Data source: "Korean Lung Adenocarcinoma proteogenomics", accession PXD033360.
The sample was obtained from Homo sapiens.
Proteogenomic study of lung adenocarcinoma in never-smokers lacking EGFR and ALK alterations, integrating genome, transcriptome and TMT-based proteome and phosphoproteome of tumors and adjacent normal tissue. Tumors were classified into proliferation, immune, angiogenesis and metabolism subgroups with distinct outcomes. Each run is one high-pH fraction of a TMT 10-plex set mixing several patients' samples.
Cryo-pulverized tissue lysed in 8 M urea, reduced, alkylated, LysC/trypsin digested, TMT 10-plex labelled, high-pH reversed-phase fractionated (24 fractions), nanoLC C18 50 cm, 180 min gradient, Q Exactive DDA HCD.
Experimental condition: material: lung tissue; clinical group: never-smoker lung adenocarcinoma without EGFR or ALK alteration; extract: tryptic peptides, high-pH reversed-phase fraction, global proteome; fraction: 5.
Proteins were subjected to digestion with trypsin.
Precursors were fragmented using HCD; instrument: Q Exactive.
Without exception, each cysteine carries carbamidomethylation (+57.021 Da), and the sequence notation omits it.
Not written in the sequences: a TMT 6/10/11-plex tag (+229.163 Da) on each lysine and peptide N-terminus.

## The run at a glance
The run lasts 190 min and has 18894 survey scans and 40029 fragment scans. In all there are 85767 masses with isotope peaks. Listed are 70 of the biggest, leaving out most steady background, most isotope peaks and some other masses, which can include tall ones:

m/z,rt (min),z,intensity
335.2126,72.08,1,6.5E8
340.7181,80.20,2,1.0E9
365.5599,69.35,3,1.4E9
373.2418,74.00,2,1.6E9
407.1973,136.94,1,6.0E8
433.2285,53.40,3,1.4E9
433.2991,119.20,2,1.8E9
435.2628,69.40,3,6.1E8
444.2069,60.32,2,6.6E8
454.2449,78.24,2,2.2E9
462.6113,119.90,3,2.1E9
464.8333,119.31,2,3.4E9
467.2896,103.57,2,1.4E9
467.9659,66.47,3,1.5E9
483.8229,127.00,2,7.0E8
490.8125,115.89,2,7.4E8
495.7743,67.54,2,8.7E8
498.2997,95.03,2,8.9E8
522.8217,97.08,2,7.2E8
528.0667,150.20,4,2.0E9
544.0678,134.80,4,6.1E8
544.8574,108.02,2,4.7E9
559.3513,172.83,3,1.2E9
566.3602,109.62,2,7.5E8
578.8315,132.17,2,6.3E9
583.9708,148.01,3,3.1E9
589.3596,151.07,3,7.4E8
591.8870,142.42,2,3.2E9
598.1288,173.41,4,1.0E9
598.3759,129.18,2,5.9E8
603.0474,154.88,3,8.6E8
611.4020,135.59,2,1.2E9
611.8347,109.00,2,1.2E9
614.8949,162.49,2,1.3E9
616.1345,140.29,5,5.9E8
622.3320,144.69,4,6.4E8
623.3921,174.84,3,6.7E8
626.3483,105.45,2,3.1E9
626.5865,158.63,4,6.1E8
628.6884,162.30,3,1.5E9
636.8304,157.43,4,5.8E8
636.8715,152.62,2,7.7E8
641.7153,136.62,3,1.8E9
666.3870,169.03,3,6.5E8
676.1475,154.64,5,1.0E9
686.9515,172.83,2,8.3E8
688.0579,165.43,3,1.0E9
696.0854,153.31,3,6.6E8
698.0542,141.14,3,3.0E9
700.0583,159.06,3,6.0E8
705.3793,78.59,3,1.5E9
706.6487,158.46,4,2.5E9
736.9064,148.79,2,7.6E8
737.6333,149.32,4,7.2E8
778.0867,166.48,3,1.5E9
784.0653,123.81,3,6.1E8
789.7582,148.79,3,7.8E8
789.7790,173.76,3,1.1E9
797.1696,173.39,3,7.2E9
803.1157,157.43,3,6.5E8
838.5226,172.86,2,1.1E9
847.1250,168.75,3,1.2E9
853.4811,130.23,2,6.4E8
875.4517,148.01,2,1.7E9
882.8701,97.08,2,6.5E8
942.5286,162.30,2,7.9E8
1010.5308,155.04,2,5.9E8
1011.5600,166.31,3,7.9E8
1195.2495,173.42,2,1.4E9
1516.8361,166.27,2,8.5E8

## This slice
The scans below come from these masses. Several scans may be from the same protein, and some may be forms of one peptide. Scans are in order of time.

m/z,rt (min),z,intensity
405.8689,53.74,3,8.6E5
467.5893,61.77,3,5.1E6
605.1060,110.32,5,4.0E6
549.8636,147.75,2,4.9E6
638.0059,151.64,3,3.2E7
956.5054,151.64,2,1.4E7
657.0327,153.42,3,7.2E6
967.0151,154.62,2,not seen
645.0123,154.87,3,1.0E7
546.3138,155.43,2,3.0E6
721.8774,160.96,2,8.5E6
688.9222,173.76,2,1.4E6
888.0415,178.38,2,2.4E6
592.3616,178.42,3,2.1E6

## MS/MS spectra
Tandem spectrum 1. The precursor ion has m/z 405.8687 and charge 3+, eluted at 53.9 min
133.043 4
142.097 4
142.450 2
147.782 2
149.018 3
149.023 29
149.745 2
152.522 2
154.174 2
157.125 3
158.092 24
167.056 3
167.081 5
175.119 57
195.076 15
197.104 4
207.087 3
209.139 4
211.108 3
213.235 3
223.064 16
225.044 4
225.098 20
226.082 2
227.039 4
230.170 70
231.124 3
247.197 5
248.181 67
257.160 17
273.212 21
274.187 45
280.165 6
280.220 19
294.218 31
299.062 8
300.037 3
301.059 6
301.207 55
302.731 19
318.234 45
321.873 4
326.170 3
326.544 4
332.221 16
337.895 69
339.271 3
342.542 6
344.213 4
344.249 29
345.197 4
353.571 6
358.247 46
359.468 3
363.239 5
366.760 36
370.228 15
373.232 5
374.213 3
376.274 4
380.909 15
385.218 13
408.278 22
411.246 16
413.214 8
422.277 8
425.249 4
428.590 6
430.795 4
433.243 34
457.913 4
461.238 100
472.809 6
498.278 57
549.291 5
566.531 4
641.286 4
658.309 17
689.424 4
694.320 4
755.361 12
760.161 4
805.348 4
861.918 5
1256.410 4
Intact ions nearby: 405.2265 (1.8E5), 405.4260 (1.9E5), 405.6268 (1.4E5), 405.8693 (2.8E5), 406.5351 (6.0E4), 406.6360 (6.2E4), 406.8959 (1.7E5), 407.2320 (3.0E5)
Peak annotations:
y1 +R	175.119
y2 +V	274.187
y3 +H	411.246
y4 +S	498.278
y5 +C	658.309
y6 +P	755.361
b1 +A	301.207
b2 +C	461.238
b5 +PCS	805.348
y1-NH3	158.092
y2-NH3	257.160
y5-NH3	641.286
a1	273.212
a2	433.243
C(cam) immonium	133.043
whole tag	230.170
Rank 1: ACPCSHVR (prob. 99%)
Source protein: Autophagy-related protein 2 homolog A (ATG2A, Q2TAZ0)

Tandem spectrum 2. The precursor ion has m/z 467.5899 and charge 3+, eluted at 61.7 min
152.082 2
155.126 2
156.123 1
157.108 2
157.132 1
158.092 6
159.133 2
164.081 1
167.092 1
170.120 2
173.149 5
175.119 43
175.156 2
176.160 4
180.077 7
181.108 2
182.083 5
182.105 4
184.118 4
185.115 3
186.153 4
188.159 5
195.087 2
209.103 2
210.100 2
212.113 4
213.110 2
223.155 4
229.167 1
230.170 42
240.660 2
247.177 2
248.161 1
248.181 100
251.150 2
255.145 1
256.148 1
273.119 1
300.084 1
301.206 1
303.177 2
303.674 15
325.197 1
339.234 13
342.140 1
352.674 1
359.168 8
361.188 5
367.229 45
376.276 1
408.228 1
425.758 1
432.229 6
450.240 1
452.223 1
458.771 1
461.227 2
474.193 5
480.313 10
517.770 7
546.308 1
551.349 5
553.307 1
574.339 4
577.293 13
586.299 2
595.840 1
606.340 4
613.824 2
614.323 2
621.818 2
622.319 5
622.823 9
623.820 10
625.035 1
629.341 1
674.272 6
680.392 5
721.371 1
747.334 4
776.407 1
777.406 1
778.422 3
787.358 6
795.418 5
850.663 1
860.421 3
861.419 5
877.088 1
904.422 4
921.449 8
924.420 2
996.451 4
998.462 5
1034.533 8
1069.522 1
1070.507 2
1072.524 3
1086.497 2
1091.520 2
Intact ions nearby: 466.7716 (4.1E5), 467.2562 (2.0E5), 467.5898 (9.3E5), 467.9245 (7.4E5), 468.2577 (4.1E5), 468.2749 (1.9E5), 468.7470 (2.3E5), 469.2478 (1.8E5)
Peak annotations:
y1 +R	175.119
y8	921.449
y8^2	461.227
y9 +L	1034.533
y9^2	517.770
b1 +H	367.229
b1^2	184.118
b2 +L	480.313
b2^2	240.660
b9^2	613.824
y1-H2O	157.108
y1-NH3	158.092
y8-NH3	904.422
y8-H2O^2	452.223
a1	339.234
whole tag	230.170
b9^2 iso1	614.323
Rank 1: HLGISNEM(+15.99)VR (prob. 50%) / something unlisted (prob. 50%)
Source protein: Molybdenum cofactor sulfurase (MOCOS, Q96EN8), if the peptide is right

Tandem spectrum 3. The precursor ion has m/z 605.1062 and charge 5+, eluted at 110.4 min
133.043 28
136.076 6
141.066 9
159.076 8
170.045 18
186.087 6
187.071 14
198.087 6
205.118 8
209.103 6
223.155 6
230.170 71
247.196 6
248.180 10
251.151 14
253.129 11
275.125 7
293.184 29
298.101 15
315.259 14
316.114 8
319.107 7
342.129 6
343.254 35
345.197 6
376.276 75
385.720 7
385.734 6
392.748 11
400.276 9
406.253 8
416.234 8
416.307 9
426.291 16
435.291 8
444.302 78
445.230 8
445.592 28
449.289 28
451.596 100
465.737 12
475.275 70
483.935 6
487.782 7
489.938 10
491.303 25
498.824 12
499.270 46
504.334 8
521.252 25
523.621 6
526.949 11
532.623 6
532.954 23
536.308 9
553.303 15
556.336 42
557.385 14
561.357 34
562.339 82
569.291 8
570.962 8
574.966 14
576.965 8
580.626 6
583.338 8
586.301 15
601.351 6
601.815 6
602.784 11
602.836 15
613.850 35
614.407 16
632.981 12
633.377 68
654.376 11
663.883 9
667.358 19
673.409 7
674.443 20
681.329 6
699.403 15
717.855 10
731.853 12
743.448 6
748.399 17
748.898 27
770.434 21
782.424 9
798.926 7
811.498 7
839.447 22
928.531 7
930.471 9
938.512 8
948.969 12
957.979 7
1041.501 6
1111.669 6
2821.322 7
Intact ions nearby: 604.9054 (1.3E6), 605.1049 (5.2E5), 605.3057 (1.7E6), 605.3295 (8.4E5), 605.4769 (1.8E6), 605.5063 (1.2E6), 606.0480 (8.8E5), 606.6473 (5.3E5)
Peak annotations:
y1 +K	376.276
y2 +D	491.303
y3 +A	562.339
y4 +A	633.377
y5 +H	770.434
y5^2	385.720
y6 +C	930.471
y6^2	465.737
y10^2	681.329
y11^2 +T	731.853
b1 +D	345.197
b2^2 +R	251.151
b5^2 +VAI	392.748
b6^2 +L	449.289
b7^2 +V	498.824
b8 +D	1111.669
b8^2	556.336
b9^2 +D	613.850
b3-NH3	583.338
b4-NH3	654.376
internal TCG	319.107
C(cam) immonium	133.043
whole tag	230.170
Rank 1: DRVAILVDDM(+15.99)ADTCGTICHAADK (prob. 90%)
Source protein: Ribose-phosphate pyrophosphokinase 1 (PRPS1, P60891) (or a close relative)

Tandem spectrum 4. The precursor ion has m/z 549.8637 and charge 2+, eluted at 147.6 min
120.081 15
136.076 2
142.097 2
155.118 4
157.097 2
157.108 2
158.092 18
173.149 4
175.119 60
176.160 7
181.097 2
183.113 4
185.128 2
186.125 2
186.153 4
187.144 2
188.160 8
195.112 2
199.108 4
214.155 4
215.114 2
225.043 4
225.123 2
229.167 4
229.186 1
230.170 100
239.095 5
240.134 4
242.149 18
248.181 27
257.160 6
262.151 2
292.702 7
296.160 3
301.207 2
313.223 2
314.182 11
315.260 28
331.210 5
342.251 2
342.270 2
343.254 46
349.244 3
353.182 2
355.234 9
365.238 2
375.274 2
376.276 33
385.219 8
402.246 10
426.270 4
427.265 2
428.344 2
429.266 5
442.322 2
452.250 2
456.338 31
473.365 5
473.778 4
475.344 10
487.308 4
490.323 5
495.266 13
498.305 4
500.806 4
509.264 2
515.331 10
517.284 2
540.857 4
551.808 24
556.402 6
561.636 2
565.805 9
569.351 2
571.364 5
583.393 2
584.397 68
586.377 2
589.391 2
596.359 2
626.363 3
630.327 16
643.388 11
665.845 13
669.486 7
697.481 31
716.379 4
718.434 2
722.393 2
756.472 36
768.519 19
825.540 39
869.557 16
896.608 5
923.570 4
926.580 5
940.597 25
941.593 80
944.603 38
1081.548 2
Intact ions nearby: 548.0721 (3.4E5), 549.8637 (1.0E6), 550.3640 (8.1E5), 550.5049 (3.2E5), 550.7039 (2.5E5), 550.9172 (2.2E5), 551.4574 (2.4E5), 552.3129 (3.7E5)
Peak annotations:
y1 +R	175.119
y3 +GV	331.210
y4 +A	402.246
y5 +L	515.331
y6 +Q	643.388
y7 +L	756.472
b1 +L	343.254
b2 +L	456.338
b3 +Q	584.397
b4 +L	697.481
b5 +A	768.519
b6 +G	825.540
y1-H2O	157.108
y1-NH3	158.092
y2-NH3	257.160
y3-NH3	314.182
y4-NH3	385.219
y5-NH3	498.305
y6-NH3	626.363
a1	315.260
a2	428.344
a3	556.402
a4	669.486
parent-H2O^2	540.857
internal GV	157.097
internal LA	185.128
internal LQ-CO	214.155
internal LQ	242.149
internal LQL	355.234
internal LQLA	426.270
whole tag	230.170
Rank 1: LLQLAGVR (prob. 99%)
Source protein: Autophagy-related protein 2 homolog A (ATG2A, Q2TAZ0)

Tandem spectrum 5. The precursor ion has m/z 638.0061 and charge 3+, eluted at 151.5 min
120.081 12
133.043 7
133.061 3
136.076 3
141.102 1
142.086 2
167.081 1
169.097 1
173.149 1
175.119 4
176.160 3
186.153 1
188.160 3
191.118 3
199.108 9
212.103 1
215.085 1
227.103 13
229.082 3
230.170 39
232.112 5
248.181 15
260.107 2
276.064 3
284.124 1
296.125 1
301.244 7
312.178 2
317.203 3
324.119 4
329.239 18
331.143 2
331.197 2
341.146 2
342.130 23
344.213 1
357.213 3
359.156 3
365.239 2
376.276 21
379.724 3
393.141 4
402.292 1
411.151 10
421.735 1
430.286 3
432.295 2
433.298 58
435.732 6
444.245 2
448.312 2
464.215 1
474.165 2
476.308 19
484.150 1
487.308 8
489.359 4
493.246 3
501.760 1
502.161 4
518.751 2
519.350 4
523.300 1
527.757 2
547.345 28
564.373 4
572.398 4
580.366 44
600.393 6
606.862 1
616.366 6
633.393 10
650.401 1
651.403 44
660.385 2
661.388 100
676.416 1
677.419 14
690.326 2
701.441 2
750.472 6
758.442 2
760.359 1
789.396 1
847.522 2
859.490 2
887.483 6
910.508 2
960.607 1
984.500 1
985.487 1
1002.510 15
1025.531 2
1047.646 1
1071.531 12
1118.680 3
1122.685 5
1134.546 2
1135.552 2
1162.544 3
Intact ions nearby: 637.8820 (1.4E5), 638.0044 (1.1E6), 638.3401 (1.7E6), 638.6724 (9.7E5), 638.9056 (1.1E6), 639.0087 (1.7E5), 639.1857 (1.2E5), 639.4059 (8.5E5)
Peak annotations:
y1 +K	376.276
y2 +G	433.298
y3 +F	580.366
y4 +A	651.403
y5 +V	750.472
y6 +C	910.508
y7 +D	1025.531
b1 +V	329.239
b2 +F	476.308
b3 +A	547.345
b4 +N	661.388
b5 +P	758.442
b6 +E	887.483
b7 +D	1002.510
b8 +C	1162.544
y4-H2O	633.393
b7-H2O	984.500
b7-NH3	985.487
a1	301.244
a2	448.312
a3	519.350
a6	859.490
a8	1134.546
internal PE-CO	199.108
internal NP	212.103
internal PE	227.103
internal CV-CO	232.112
internal CV	260.107
internal DC	276.064
internal PED-H2O	324.119
internal CVA	331.143
internal NPE	341.146
internal PED	342.130
internal PEDC	502.161
F immonium	120.081
C(cam) immonium	133.043
whole tag	230.170
a8 iso1	1135.552
Rank 1: VFANPEDCVAFGK (prob. 99%)
Source protein: Microsomal glutathione S-transferase 1 (MGST1, P10620)

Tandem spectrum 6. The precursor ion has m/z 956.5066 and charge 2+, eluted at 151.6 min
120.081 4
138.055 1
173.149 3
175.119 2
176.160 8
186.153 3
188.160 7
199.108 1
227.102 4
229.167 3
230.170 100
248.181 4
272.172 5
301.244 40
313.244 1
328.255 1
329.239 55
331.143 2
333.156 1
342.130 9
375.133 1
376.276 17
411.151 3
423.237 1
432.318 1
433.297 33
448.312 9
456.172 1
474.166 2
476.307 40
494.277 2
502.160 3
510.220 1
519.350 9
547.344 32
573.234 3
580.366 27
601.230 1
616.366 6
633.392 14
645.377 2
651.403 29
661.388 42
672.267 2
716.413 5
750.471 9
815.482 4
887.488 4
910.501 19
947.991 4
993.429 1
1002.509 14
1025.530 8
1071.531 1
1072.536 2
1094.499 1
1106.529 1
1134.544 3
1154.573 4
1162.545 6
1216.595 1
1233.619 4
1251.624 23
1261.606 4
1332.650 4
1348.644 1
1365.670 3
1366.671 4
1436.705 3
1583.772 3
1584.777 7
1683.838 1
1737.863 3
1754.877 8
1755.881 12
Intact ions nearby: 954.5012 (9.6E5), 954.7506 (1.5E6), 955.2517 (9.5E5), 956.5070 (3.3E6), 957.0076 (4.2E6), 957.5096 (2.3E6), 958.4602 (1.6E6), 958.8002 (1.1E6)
Same neutral mass as scan 5, in a different charge state and at about the same time. Recurring here: that scan's b8, y1, y2, y3, y4, y5, y6 and y7.
Peak annotations:
y1 +K	376.276
y2 +G	433.297
y3 +F	580.366
y4 +A	651.403
y5 +V	750.471
y6 +C	910.501
y7 +D	1025.530
y8 +E	1154.573
y9 +P	1251.624
y10 +N	1365.670
y11 +A	1436.705
y12 +F	1583.772
b1 +V	329.239
b2 +F	476.307
b3 +A	547.344
b4 +N	661.388
b6 +PE	887.488
b7 +D	1002.509
b8 +C	1162.545
b9 +V	1261.606
b10 +A	1332.650
y4-H2O	633.392
y9-H2O	1233.619
y10-NH3	1348.644
a1	301.244
a2	448.312
a3	519.350
a8	1134.544
parent-NH3^2	947.991
internal PE-CO	199.108
internal PE	227.102
internal CVA	331.143
internal FAN	333.156
internal PED	342.130
internal DCV	375.133
internal NPED	456.172
internal PEDC	502.160
internal PEDCV	601.230
internal PEDCVA	672.267
F immonium	120.081
whole tag	230.170
y10 iso1	1366.671
Rank 1: VFANPEDCVAFGK (prob. 99%)
Source protein: Microsomal glutathione S-transferase 1 (MGST1, P10620)

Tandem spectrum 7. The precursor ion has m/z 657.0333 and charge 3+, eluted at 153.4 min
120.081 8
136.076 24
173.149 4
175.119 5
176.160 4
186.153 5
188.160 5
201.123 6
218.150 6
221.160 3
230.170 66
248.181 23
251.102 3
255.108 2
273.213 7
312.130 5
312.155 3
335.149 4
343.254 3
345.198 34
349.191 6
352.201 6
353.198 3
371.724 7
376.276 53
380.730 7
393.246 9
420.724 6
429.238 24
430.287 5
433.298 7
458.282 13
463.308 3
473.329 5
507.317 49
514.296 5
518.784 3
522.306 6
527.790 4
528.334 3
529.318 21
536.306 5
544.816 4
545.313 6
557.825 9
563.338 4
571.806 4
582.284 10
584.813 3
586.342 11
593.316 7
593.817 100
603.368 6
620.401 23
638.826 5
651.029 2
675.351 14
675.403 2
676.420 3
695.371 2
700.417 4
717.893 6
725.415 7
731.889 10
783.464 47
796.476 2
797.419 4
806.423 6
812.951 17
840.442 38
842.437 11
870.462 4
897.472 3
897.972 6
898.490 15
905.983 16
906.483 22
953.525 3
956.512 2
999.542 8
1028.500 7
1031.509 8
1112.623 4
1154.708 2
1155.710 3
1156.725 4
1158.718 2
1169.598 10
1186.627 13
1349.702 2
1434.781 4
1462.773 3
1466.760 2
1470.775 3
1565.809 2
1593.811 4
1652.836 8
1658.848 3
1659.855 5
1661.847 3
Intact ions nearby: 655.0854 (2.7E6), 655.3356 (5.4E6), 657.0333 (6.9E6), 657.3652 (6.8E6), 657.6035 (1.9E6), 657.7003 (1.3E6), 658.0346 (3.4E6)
Peak annotations:
y1 +K	376.276
y2 +M	507.317
y3 +L	620.401
y4 +Y	783.464
y5 +D	898.490
y6 +T	999.542
y7 +L	1112.623
y12^2	812.951
b1 +D	345.198
b2 +L	458.282
b3 +A	529.318
b4 +G	586.342
b5^2 +R	371.724
b6^2 +D	429.238
b8^2 +LT	536.306
b9 +D	1186.627
b9^2	593.817
b10 +Y	1349.702
b10^2	675.351
b11 +L	1462.773
b11^2	731.889
b12 +M	1593.811
b12^2	797.419
y3-NH3	603.368
b5-NH3	725.415
b6-NH3	840.442
b6-NH3^2	420.724
b7-NH3	953.525
b8-NH3^2	527.790
b9-NH3	1169.598
b9-H2O^2	584.813
a2	430.287
a11	1434.781
parent-H2O^3	651.029
Y immonium	136.076
whole tag	230.170
Rank 1: DLAGRDLTDYLMK (prob. 99%)
Source protein: Actin, cytoplasmic 2 (ACTG1, P63261) (or a close relative)

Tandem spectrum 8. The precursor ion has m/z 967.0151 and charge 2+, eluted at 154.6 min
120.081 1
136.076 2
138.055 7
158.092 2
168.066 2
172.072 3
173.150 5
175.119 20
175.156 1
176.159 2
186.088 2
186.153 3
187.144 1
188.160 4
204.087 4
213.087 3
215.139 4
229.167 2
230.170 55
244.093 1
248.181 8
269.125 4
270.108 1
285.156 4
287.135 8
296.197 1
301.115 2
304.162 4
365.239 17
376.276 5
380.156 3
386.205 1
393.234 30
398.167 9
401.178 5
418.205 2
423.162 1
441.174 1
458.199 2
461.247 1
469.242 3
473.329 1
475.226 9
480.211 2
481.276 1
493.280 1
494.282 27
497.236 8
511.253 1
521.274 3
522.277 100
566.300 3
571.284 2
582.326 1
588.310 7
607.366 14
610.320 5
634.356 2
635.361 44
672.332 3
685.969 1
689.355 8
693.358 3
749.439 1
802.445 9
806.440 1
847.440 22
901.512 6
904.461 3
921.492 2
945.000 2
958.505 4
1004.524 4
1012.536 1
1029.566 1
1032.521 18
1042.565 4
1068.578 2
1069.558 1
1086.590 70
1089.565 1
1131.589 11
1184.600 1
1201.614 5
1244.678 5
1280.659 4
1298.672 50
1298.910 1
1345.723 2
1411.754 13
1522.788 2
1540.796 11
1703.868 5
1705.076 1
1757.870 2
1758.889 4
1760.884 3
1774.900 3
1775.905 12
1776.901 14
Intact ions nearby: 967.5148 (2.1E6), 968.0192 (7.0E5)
Peak annotations:
y1 +R	175.119
y2 +E	304.162
y3 +N	418.205
y4 +G	475.226
y5 +I	588.310
y6 +T	689.355
y7 +I	802.445
y8 +V	901.512
y9 +Q	1029.566
y10 +G	1086.590
y11 +D	1201.614
y12 +P	1298.672
y13 +L	1411.754
y14 +E	1540.796
b1 +Y	393.234
b2 +E	522.277
b3 +L	635.361
b5 +PD	847.440
b6 +G	904.461
b7 +Q	1032.521
b8 +V	1131.589
b9 +I	1244.678
b10 +T	1345.723
y1-NH3	158.092
y2-NH3	287.135
y3-NH3	401.178
y4-NH3	458.199
y5-NH3	571.284
y6-NH3	672.332
y9-NH3	1012.536
y10-H2O	1068.578
y10-NH3	1069.558
y11-NH3	1184.600
y12-H2O	1280.659
y14-H2O	1522.788
a1	365.239
a2	494.282
a3	607.366
a7	1004.524
parent-NH3^2	958.505
internal GN	172.072
internal GQ	186.088
internal IT-CO	187.144
internal PD	213.087
internal IT	215.139
internal NE	244.093
internal PDG	270.108
internal GQV	285.156
internal DGQ	301.115
internal TIGN	386.205
internal PDGQ	398.167
internal PDGQV	497.236
internal PDGQVI	610.320
Y immonium	136.076
whole tag	230.170
Rank 1: YELPDGQVITIGNER (prob. 99%)
Source protein: Actin, cytoplasmic 2 (ACTG1, P63261) (or a close relative)

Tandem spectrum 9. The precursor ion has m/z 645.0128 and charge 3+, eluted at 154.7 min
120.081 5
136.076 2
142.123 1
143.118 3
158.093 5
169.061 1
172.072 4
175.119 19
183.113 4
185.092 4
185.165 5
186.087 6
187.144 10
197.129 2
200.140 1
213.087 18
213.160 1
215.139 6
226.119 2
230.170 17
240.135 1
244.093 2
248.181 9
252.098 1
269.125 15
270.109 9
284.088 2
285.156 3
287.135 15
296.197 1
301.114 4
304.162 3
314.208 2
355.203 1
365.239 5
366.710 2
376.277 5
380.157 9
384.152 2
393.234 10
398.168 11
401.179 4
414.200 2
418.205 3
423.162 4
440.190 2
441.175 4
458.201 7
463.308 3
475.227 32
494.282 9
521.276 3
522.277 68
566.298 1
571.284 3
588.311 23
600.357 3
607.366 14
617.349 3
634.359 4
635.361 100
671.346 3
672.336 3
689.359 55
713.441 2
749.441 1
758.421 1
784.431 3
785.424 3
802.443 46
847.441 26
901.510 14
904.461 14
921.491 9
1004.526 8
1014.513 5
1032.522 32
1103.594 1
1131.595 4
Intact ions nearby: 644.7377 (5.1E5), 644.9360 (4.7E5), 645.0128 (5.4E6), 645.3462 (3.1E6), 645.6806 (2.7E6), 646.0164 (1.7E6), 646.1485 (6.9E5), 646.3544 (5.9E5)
The same neutral mass as scan 8, at another charge and at about the same time. The peaks in common include scan 8's y1, y2, y3, y4, y5, y6, y7 and y8.
Peak annotations:
y1 +R	175.119
y2 +E	304.162
y3 +N	418.205
y4 +G	475.227
y5 +I	588.311
y6 +T	689.359
y7 +I	802.443
y8 +V	901.510
b1 +Y	393.234
b2 +E	522.277
b3 +L	635.361
b5 +PD	847.441
b6 +G	904.461
b7 +Q	1032.522
b8 +V	1131.595
y1-NH3	158.093
y2-NH3	287.135
y3-NH3	401.179
y4-NH3	458.201
y5-NH3	571.284
y6-H2O	671.346
y6-NH3	672.336
y7-H2O	784.431
b3-H2O	617.349
b7-H2O	1014.513
a1	365.239
a2	494.282
a3	607.366
a7	1004.526
a8	1103.594
internal GN	172.072
internal PD-CO	185.092
internal VI-CO	185.165
internal GQ	186.087
internal IT-CO	187.144
internal IT-H2O	197.129
internal PD	213.087
internal VI	213.160
internal IT	215.139
internal NE	244.093
internal PDG	270.109
internal GQV	285.156
internal VIT-H2O	296.197
internal DGQ	301.114
internal VIT	314.208
internal PDGQ	398.168
internal IGNE	414.200
Y immonium	136.076
whole tag	230.170
Rank 1: YELPDGQVITIGNER (prob. 99%)
Source protein: Actin, cytoplasmic 2 (ACTG1, P63261) (or a close relative)

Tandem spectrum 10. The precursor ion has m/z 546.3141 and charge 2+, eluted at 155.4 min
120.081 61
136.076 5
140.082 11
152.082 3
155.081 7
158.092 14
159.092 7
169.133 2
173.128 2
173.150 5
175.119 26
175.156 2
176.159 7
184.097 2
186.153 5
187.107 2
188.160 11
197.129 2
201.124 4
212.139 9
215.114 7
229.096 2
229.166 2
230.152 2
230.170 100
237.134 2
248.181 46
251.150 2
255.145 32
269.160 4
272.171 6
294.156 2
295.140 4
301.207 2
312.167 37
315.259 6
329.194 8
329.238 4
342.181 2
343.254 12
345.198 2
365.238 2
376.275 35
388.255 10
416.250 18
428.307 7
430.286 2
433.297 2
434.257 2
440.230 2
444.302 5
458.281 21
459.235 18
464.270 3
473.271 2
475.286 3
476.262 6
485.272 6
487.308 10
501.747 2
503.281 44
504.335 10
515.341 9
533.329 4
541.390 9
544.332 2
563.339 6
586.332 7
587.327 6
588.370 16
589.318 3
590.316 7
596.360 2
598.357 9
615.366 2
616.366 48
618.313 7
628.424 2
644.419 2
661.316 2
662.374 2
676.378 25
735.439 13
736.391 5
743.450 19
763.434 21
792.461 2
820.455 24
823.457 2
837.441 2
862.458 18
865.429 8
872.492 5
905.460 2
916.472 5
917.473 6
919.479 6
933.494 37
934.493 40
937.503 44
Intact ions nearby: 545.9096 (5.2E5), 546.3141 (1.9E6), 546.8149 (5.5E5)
Peak annotations:
y1 +R	175.119
y2 +P	272.171
y3 +G	329.194
y4 +F	476.262
y6 +SL	676.378
b1 +W	416.250
b2 +S	503.281
b3 +L	616.366
b4 +F	763.434
b5 +G	820.455
y1-NH3	158.092
y2-NH3	255.145
y3-NH3	312.167
y4-NH3	459.235
b2-H2O	485.272
b3-H2O	598.357
a1	388.255
a2	475.286
a3	588.370
a4	735.439
a5	792.461
F immonium	120.081
W immonium	159.092
whole tag	230.170
Rank 1: WSLFGPR (prob. 99%)
Source protein: Putative monooxygenase p33MONOX (KIAA1191, Q96A73)

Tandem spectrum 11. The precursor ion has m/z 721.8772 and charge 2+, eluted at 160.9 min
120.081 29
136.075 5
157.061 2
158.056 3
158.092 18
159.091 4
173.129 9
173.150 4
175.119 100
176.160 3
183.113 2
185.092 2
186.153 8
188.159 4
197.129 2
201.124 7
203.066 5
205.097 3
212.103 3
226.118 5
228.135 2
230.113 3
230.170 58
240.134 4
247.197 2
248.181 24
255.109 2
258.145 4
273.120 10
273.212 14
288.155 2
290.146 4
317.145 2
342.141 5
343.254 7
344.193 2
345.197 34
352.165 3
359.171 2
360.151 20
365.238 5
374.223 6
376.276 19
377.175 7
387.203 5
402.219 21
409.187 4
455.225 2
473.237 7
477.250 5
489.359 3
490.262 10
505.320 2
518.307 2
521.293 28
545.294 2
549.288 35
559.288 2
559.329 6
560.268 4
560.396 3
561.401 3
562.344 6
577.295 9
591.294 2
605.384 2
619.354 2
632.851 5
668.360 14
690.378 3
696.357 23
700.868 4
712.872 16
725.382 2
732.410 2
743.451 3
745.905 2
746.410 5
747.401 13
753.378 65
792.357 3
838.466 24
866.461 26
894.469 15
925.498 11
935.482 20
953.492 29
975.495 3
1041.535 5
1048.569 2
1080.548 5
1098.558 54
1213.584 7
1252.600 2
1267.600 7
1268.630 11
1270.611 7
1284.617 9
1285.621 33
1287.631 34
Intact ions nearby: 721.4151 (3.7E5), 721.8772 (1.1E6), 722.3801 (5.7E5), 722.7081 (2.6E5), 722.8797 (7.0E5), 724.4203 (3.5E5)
Peak annotations:
y1 +R	175.119
y2 +D	290.146
y3 +S	377.175
y4 +I	490.262
y5 +S	577.295
y6 +L	690.378
y7 +G	747.401
y8 +F	894.469
y9 +F	1041.535
y10 +G	1098.558
b1 +D	345.197
b2 +G	402.219
b3 +F	549.288
b4 +F	696.357
b5 +G	753.378
b6 +L	866.461
b7 +S	953.492
b10 +ISD	1268.630
y1-NH3	158.092
y2-NH3	273.120
y3-H2O	359.171
y3-NH3	360.151
y4-NH3	473.237
y5-H2O	559.288
y5-NH3	560.268
y10-H2O	1080.548
b7-H2O	935.482
b8-H2O	1048.569
a2	374.223
a3	521.293
a4	668.360
a5	725.382
a6	838.466
a7	925.498
parent-H2O^2	712.872
internal LS-CO	173.129
internal LS-H2O	183.113
internal LS	201.124
internal SD	203.066
internal GF	205.097
internal GLS-H2O	240.134
internal GLS	258.145
internal SIS	288.155
internal GFF	352.165
internal GFFG	409.187
F immonium	120.081
whole tag	230.170
Rank 1: DGFFGLSISDR (prob. 99%)
Source protein: Laminin subunit beta-2 (LAMB2, P55268)

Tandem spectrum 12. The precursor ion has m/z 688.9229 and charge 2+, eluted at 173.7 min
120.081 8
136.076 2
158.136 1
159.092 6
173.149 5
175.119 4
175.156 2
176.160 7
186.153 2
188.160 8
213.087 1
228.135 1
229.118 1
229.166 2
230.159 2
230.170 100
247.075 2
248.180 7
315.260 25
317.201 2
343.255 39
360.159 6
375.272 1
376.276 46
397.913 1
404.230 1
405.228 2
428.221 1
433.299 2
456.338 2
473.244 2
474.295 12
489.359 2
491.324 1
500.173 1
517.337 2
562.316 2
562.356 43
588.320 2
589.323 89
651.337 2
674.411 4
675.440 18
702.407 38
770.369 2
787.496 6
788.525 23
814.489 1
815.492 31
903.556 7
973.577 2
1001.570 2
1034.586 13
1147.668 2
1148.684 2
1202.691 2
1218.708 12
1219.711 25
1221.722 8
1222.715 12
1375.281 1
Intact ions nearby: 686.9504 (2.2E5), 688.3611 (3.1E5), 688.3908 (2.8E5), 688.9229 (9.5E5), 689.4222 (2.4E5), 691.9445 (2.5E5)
Peak annotations:
y1 +K	376.276
y2 +W	562.356
y3 +L	675.440
y4 +L	788.525
y5 +D	903.556
y6 +M	1034.586
b1 +L	343.255
b2 +M	474.295
b3 +D	589.323
b4 +L	702.407
b5 +L	815.492
b6 +W	1001.570
a1	315.260
a4	674.411
a5	787.496
a6	973.577
internal DL	229.118
internal MD	247.075
internal MDL	360.159
internal MDLL	473.244
W immonium	159.092
whole tag	230.170
Rank 1: LMDLLWK (prob. 99%)
Source protein: Phosphatidylinositol 4,5-bisphosphate 3-kinase catalytic subunit beta isoform (PIK3CB, P42338)

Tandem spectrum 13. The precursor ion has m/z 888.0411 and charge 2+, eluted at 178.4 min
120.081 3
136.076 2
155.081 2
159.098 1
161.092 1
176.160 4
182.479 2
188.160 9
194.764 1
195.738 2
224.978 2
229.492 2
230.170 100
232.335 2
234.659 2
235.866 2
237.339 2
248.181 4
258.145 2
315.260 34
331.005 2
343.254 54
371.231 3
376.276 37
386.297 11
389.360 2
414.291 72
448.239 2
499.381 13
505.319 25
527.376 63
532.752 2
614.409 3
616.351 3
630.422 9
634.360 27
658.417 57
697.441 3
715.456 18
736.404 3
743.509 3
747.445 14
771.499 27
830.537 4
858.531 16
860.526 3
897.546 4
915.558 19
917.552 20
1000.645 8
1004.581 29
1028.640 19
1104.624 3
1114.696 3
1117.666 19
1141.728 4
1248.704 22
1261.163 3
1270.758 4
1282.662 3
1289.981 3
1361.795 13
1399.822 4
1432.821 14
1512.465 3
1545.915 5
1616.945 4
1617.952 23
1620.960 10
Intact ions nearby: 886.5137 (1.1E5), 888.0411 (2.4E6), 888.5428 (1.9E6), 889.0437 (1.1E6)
Peak annotations:
y1 +K	376.276
y2 +E	505.319
y3 +E	634.360
y4 +I	747.445
y5 +L	860.526
y6 +G	917.552
y7 +S	1004.581
y8 +L	1117.666
y9 +M	1248.704
y10 +L	1361.795
y11 +A	1432.821
b1 +L	343.254
b2 +A	414.291
b3 +L	527.376
b4 +M	658.417
b5 +L	771.499
b6 +S	858.531
b7 +G	915.558
b8 +L	1028.640
b9 +I	1141.728
b10 +E	1270.758
b11 +E	1399.822
y3-H2O	616.351
b7-H2O	897.546
a1	315.260
a2	386.297
a3	499.381
a4	630.422
a5	743.509
a6	830.537
a8	1000.645
internal LSG	258.145
internal LSGL	371.231
whole tag	230.170
Rank 1: LALMLSGLIEEK (prob. 99%)
Source protein: Melanoma inhibitory activity protein 2 (MIA2, Q96PC5)

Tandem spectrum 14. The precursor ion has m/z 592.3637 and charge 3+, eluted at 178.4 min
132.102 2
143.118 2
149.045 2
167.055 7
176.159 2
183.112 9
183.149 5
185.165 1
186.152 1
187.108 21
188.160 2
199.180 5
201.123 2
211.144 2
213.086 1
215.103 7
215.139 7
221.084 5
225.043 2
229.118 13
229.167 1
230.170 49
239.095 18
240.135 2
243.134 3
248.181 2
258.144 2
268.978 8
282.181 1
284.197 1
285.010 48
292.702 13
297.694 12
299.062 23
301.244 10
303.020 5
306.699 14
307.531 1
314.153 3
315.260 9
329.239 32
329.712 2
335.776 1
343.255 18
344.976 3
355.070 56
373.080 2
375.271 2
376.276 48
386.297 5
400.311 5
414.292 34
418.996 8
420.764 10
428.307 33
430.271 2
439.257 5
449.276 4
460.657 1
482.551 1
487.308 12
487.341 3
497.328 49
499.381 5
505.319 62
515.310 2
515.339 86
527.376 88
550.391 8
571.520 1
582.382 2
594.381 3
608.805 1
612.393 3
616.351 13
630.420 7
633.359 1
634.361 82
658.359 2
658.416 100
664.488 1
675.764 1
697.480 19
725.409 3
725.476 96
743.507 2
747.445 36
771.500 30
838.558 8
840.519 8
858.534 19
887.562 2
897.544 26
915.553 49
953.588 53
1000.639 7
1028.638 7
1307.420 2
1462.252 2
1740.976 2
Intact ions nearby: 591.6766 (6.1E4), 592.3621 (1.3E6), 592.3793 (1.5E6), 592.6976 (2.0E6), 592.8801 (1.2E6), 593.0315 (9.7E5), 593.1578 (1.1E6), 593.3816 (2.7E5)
The same neutral mass as scan 13, at another charge and at about the same time. The peaks in common include scan 13's b5, b6, b7, b8, y1, y2, y3 and y4.
Peak annotations:
y1 +K	376.276
y2 +E	505.319
y3 +E	634.361
y4 +I	747.445
b1 +L	343.255
b2 +A	414.292
b3 +L	527.376
b4 +M	658.416
b5 +L	771.500
b6 +S	858.534
b7 +G	915.553
b8 +L	1028.638
y2-H2O	487.308
y3-H2O	616.351
b6-H2O	840.519
b7-H2O	897.544
a1	315.260
a2	386.297
a3	499.381
a4	630.420
a5	743.507
a7	887.562
a8	1000.639
internal LS-H2O	183.112
internal LS	201.123
internal IE-CO	215.139
internal LSG-H2O	240.135
internal IE	243.134
internal LSG	258.144
internal GLI	284.197
whole tag	230.170
Rank 1: LALMLSGLIEEK (prob. 99%)
Source protein: Melanoma inhibitory activity protein 2 (MIA2, Q96PC5)

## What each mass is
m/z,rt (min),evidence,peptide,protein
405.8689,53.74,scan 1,ACPCSHVR,ATG2A
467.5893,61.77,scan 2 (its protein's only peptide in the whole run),HLGISNEM(+15.99)VR (uncertain),"MOCOS, if the peptide is right (rests on one peptide)"
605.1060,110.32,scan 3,DRVAILVDDM(+15.99)ADTCGTICHAADK,PRPS1 (or a close relative)
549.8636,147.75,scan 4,LLQLAGVR,ATG2A
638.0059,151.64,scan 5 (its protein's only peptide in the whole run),VFANPEDCVAFGK,MGST1 (rests on one peptide)
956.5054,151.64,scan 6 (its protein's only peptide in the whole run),VFANPEDCVAFGK,MGST1 (rests on one peptide)
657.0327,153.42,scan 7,DLAGRDLTDYLMK,ACTG1 (or a close relative)
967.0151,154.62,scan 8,YELPDGQVITIGNER,ACTG1 (or a close relative)
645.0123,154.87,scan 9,YELPDGQVITIGNER,ACTG1 (or a close relative)
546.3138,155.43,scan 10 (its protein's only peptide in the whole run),WSLFGPR,KIAA1191 (rests on one peptide)
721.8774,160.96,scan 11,DGFFGLSISDR,LAMB2
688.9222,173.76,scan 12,LMDLLWK,PIK3CB
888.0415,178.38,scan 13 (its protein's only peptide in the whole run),LALMLSGLIEEK,MIA2 (rests on one peptide)
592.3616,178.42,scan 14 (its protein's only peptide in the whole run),LALMLSGLIEEK,MIA2 (rests on one peptide)

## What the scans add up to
- Scans 1 and 4: 2 peptides of Autophagy-related protein 2 homolog A (ATG2A, Q2TAZ0). These scans cover residues 226-233 and 482-489 of its 1938 residues.
- Scans 7, 8 and 9: 2 peptides of Actin, cytoplasmic 2 (ACTG1, P63261). These scans cover residues 179-191 and 240-254 of its 375 residues. Each could also come from a close relative.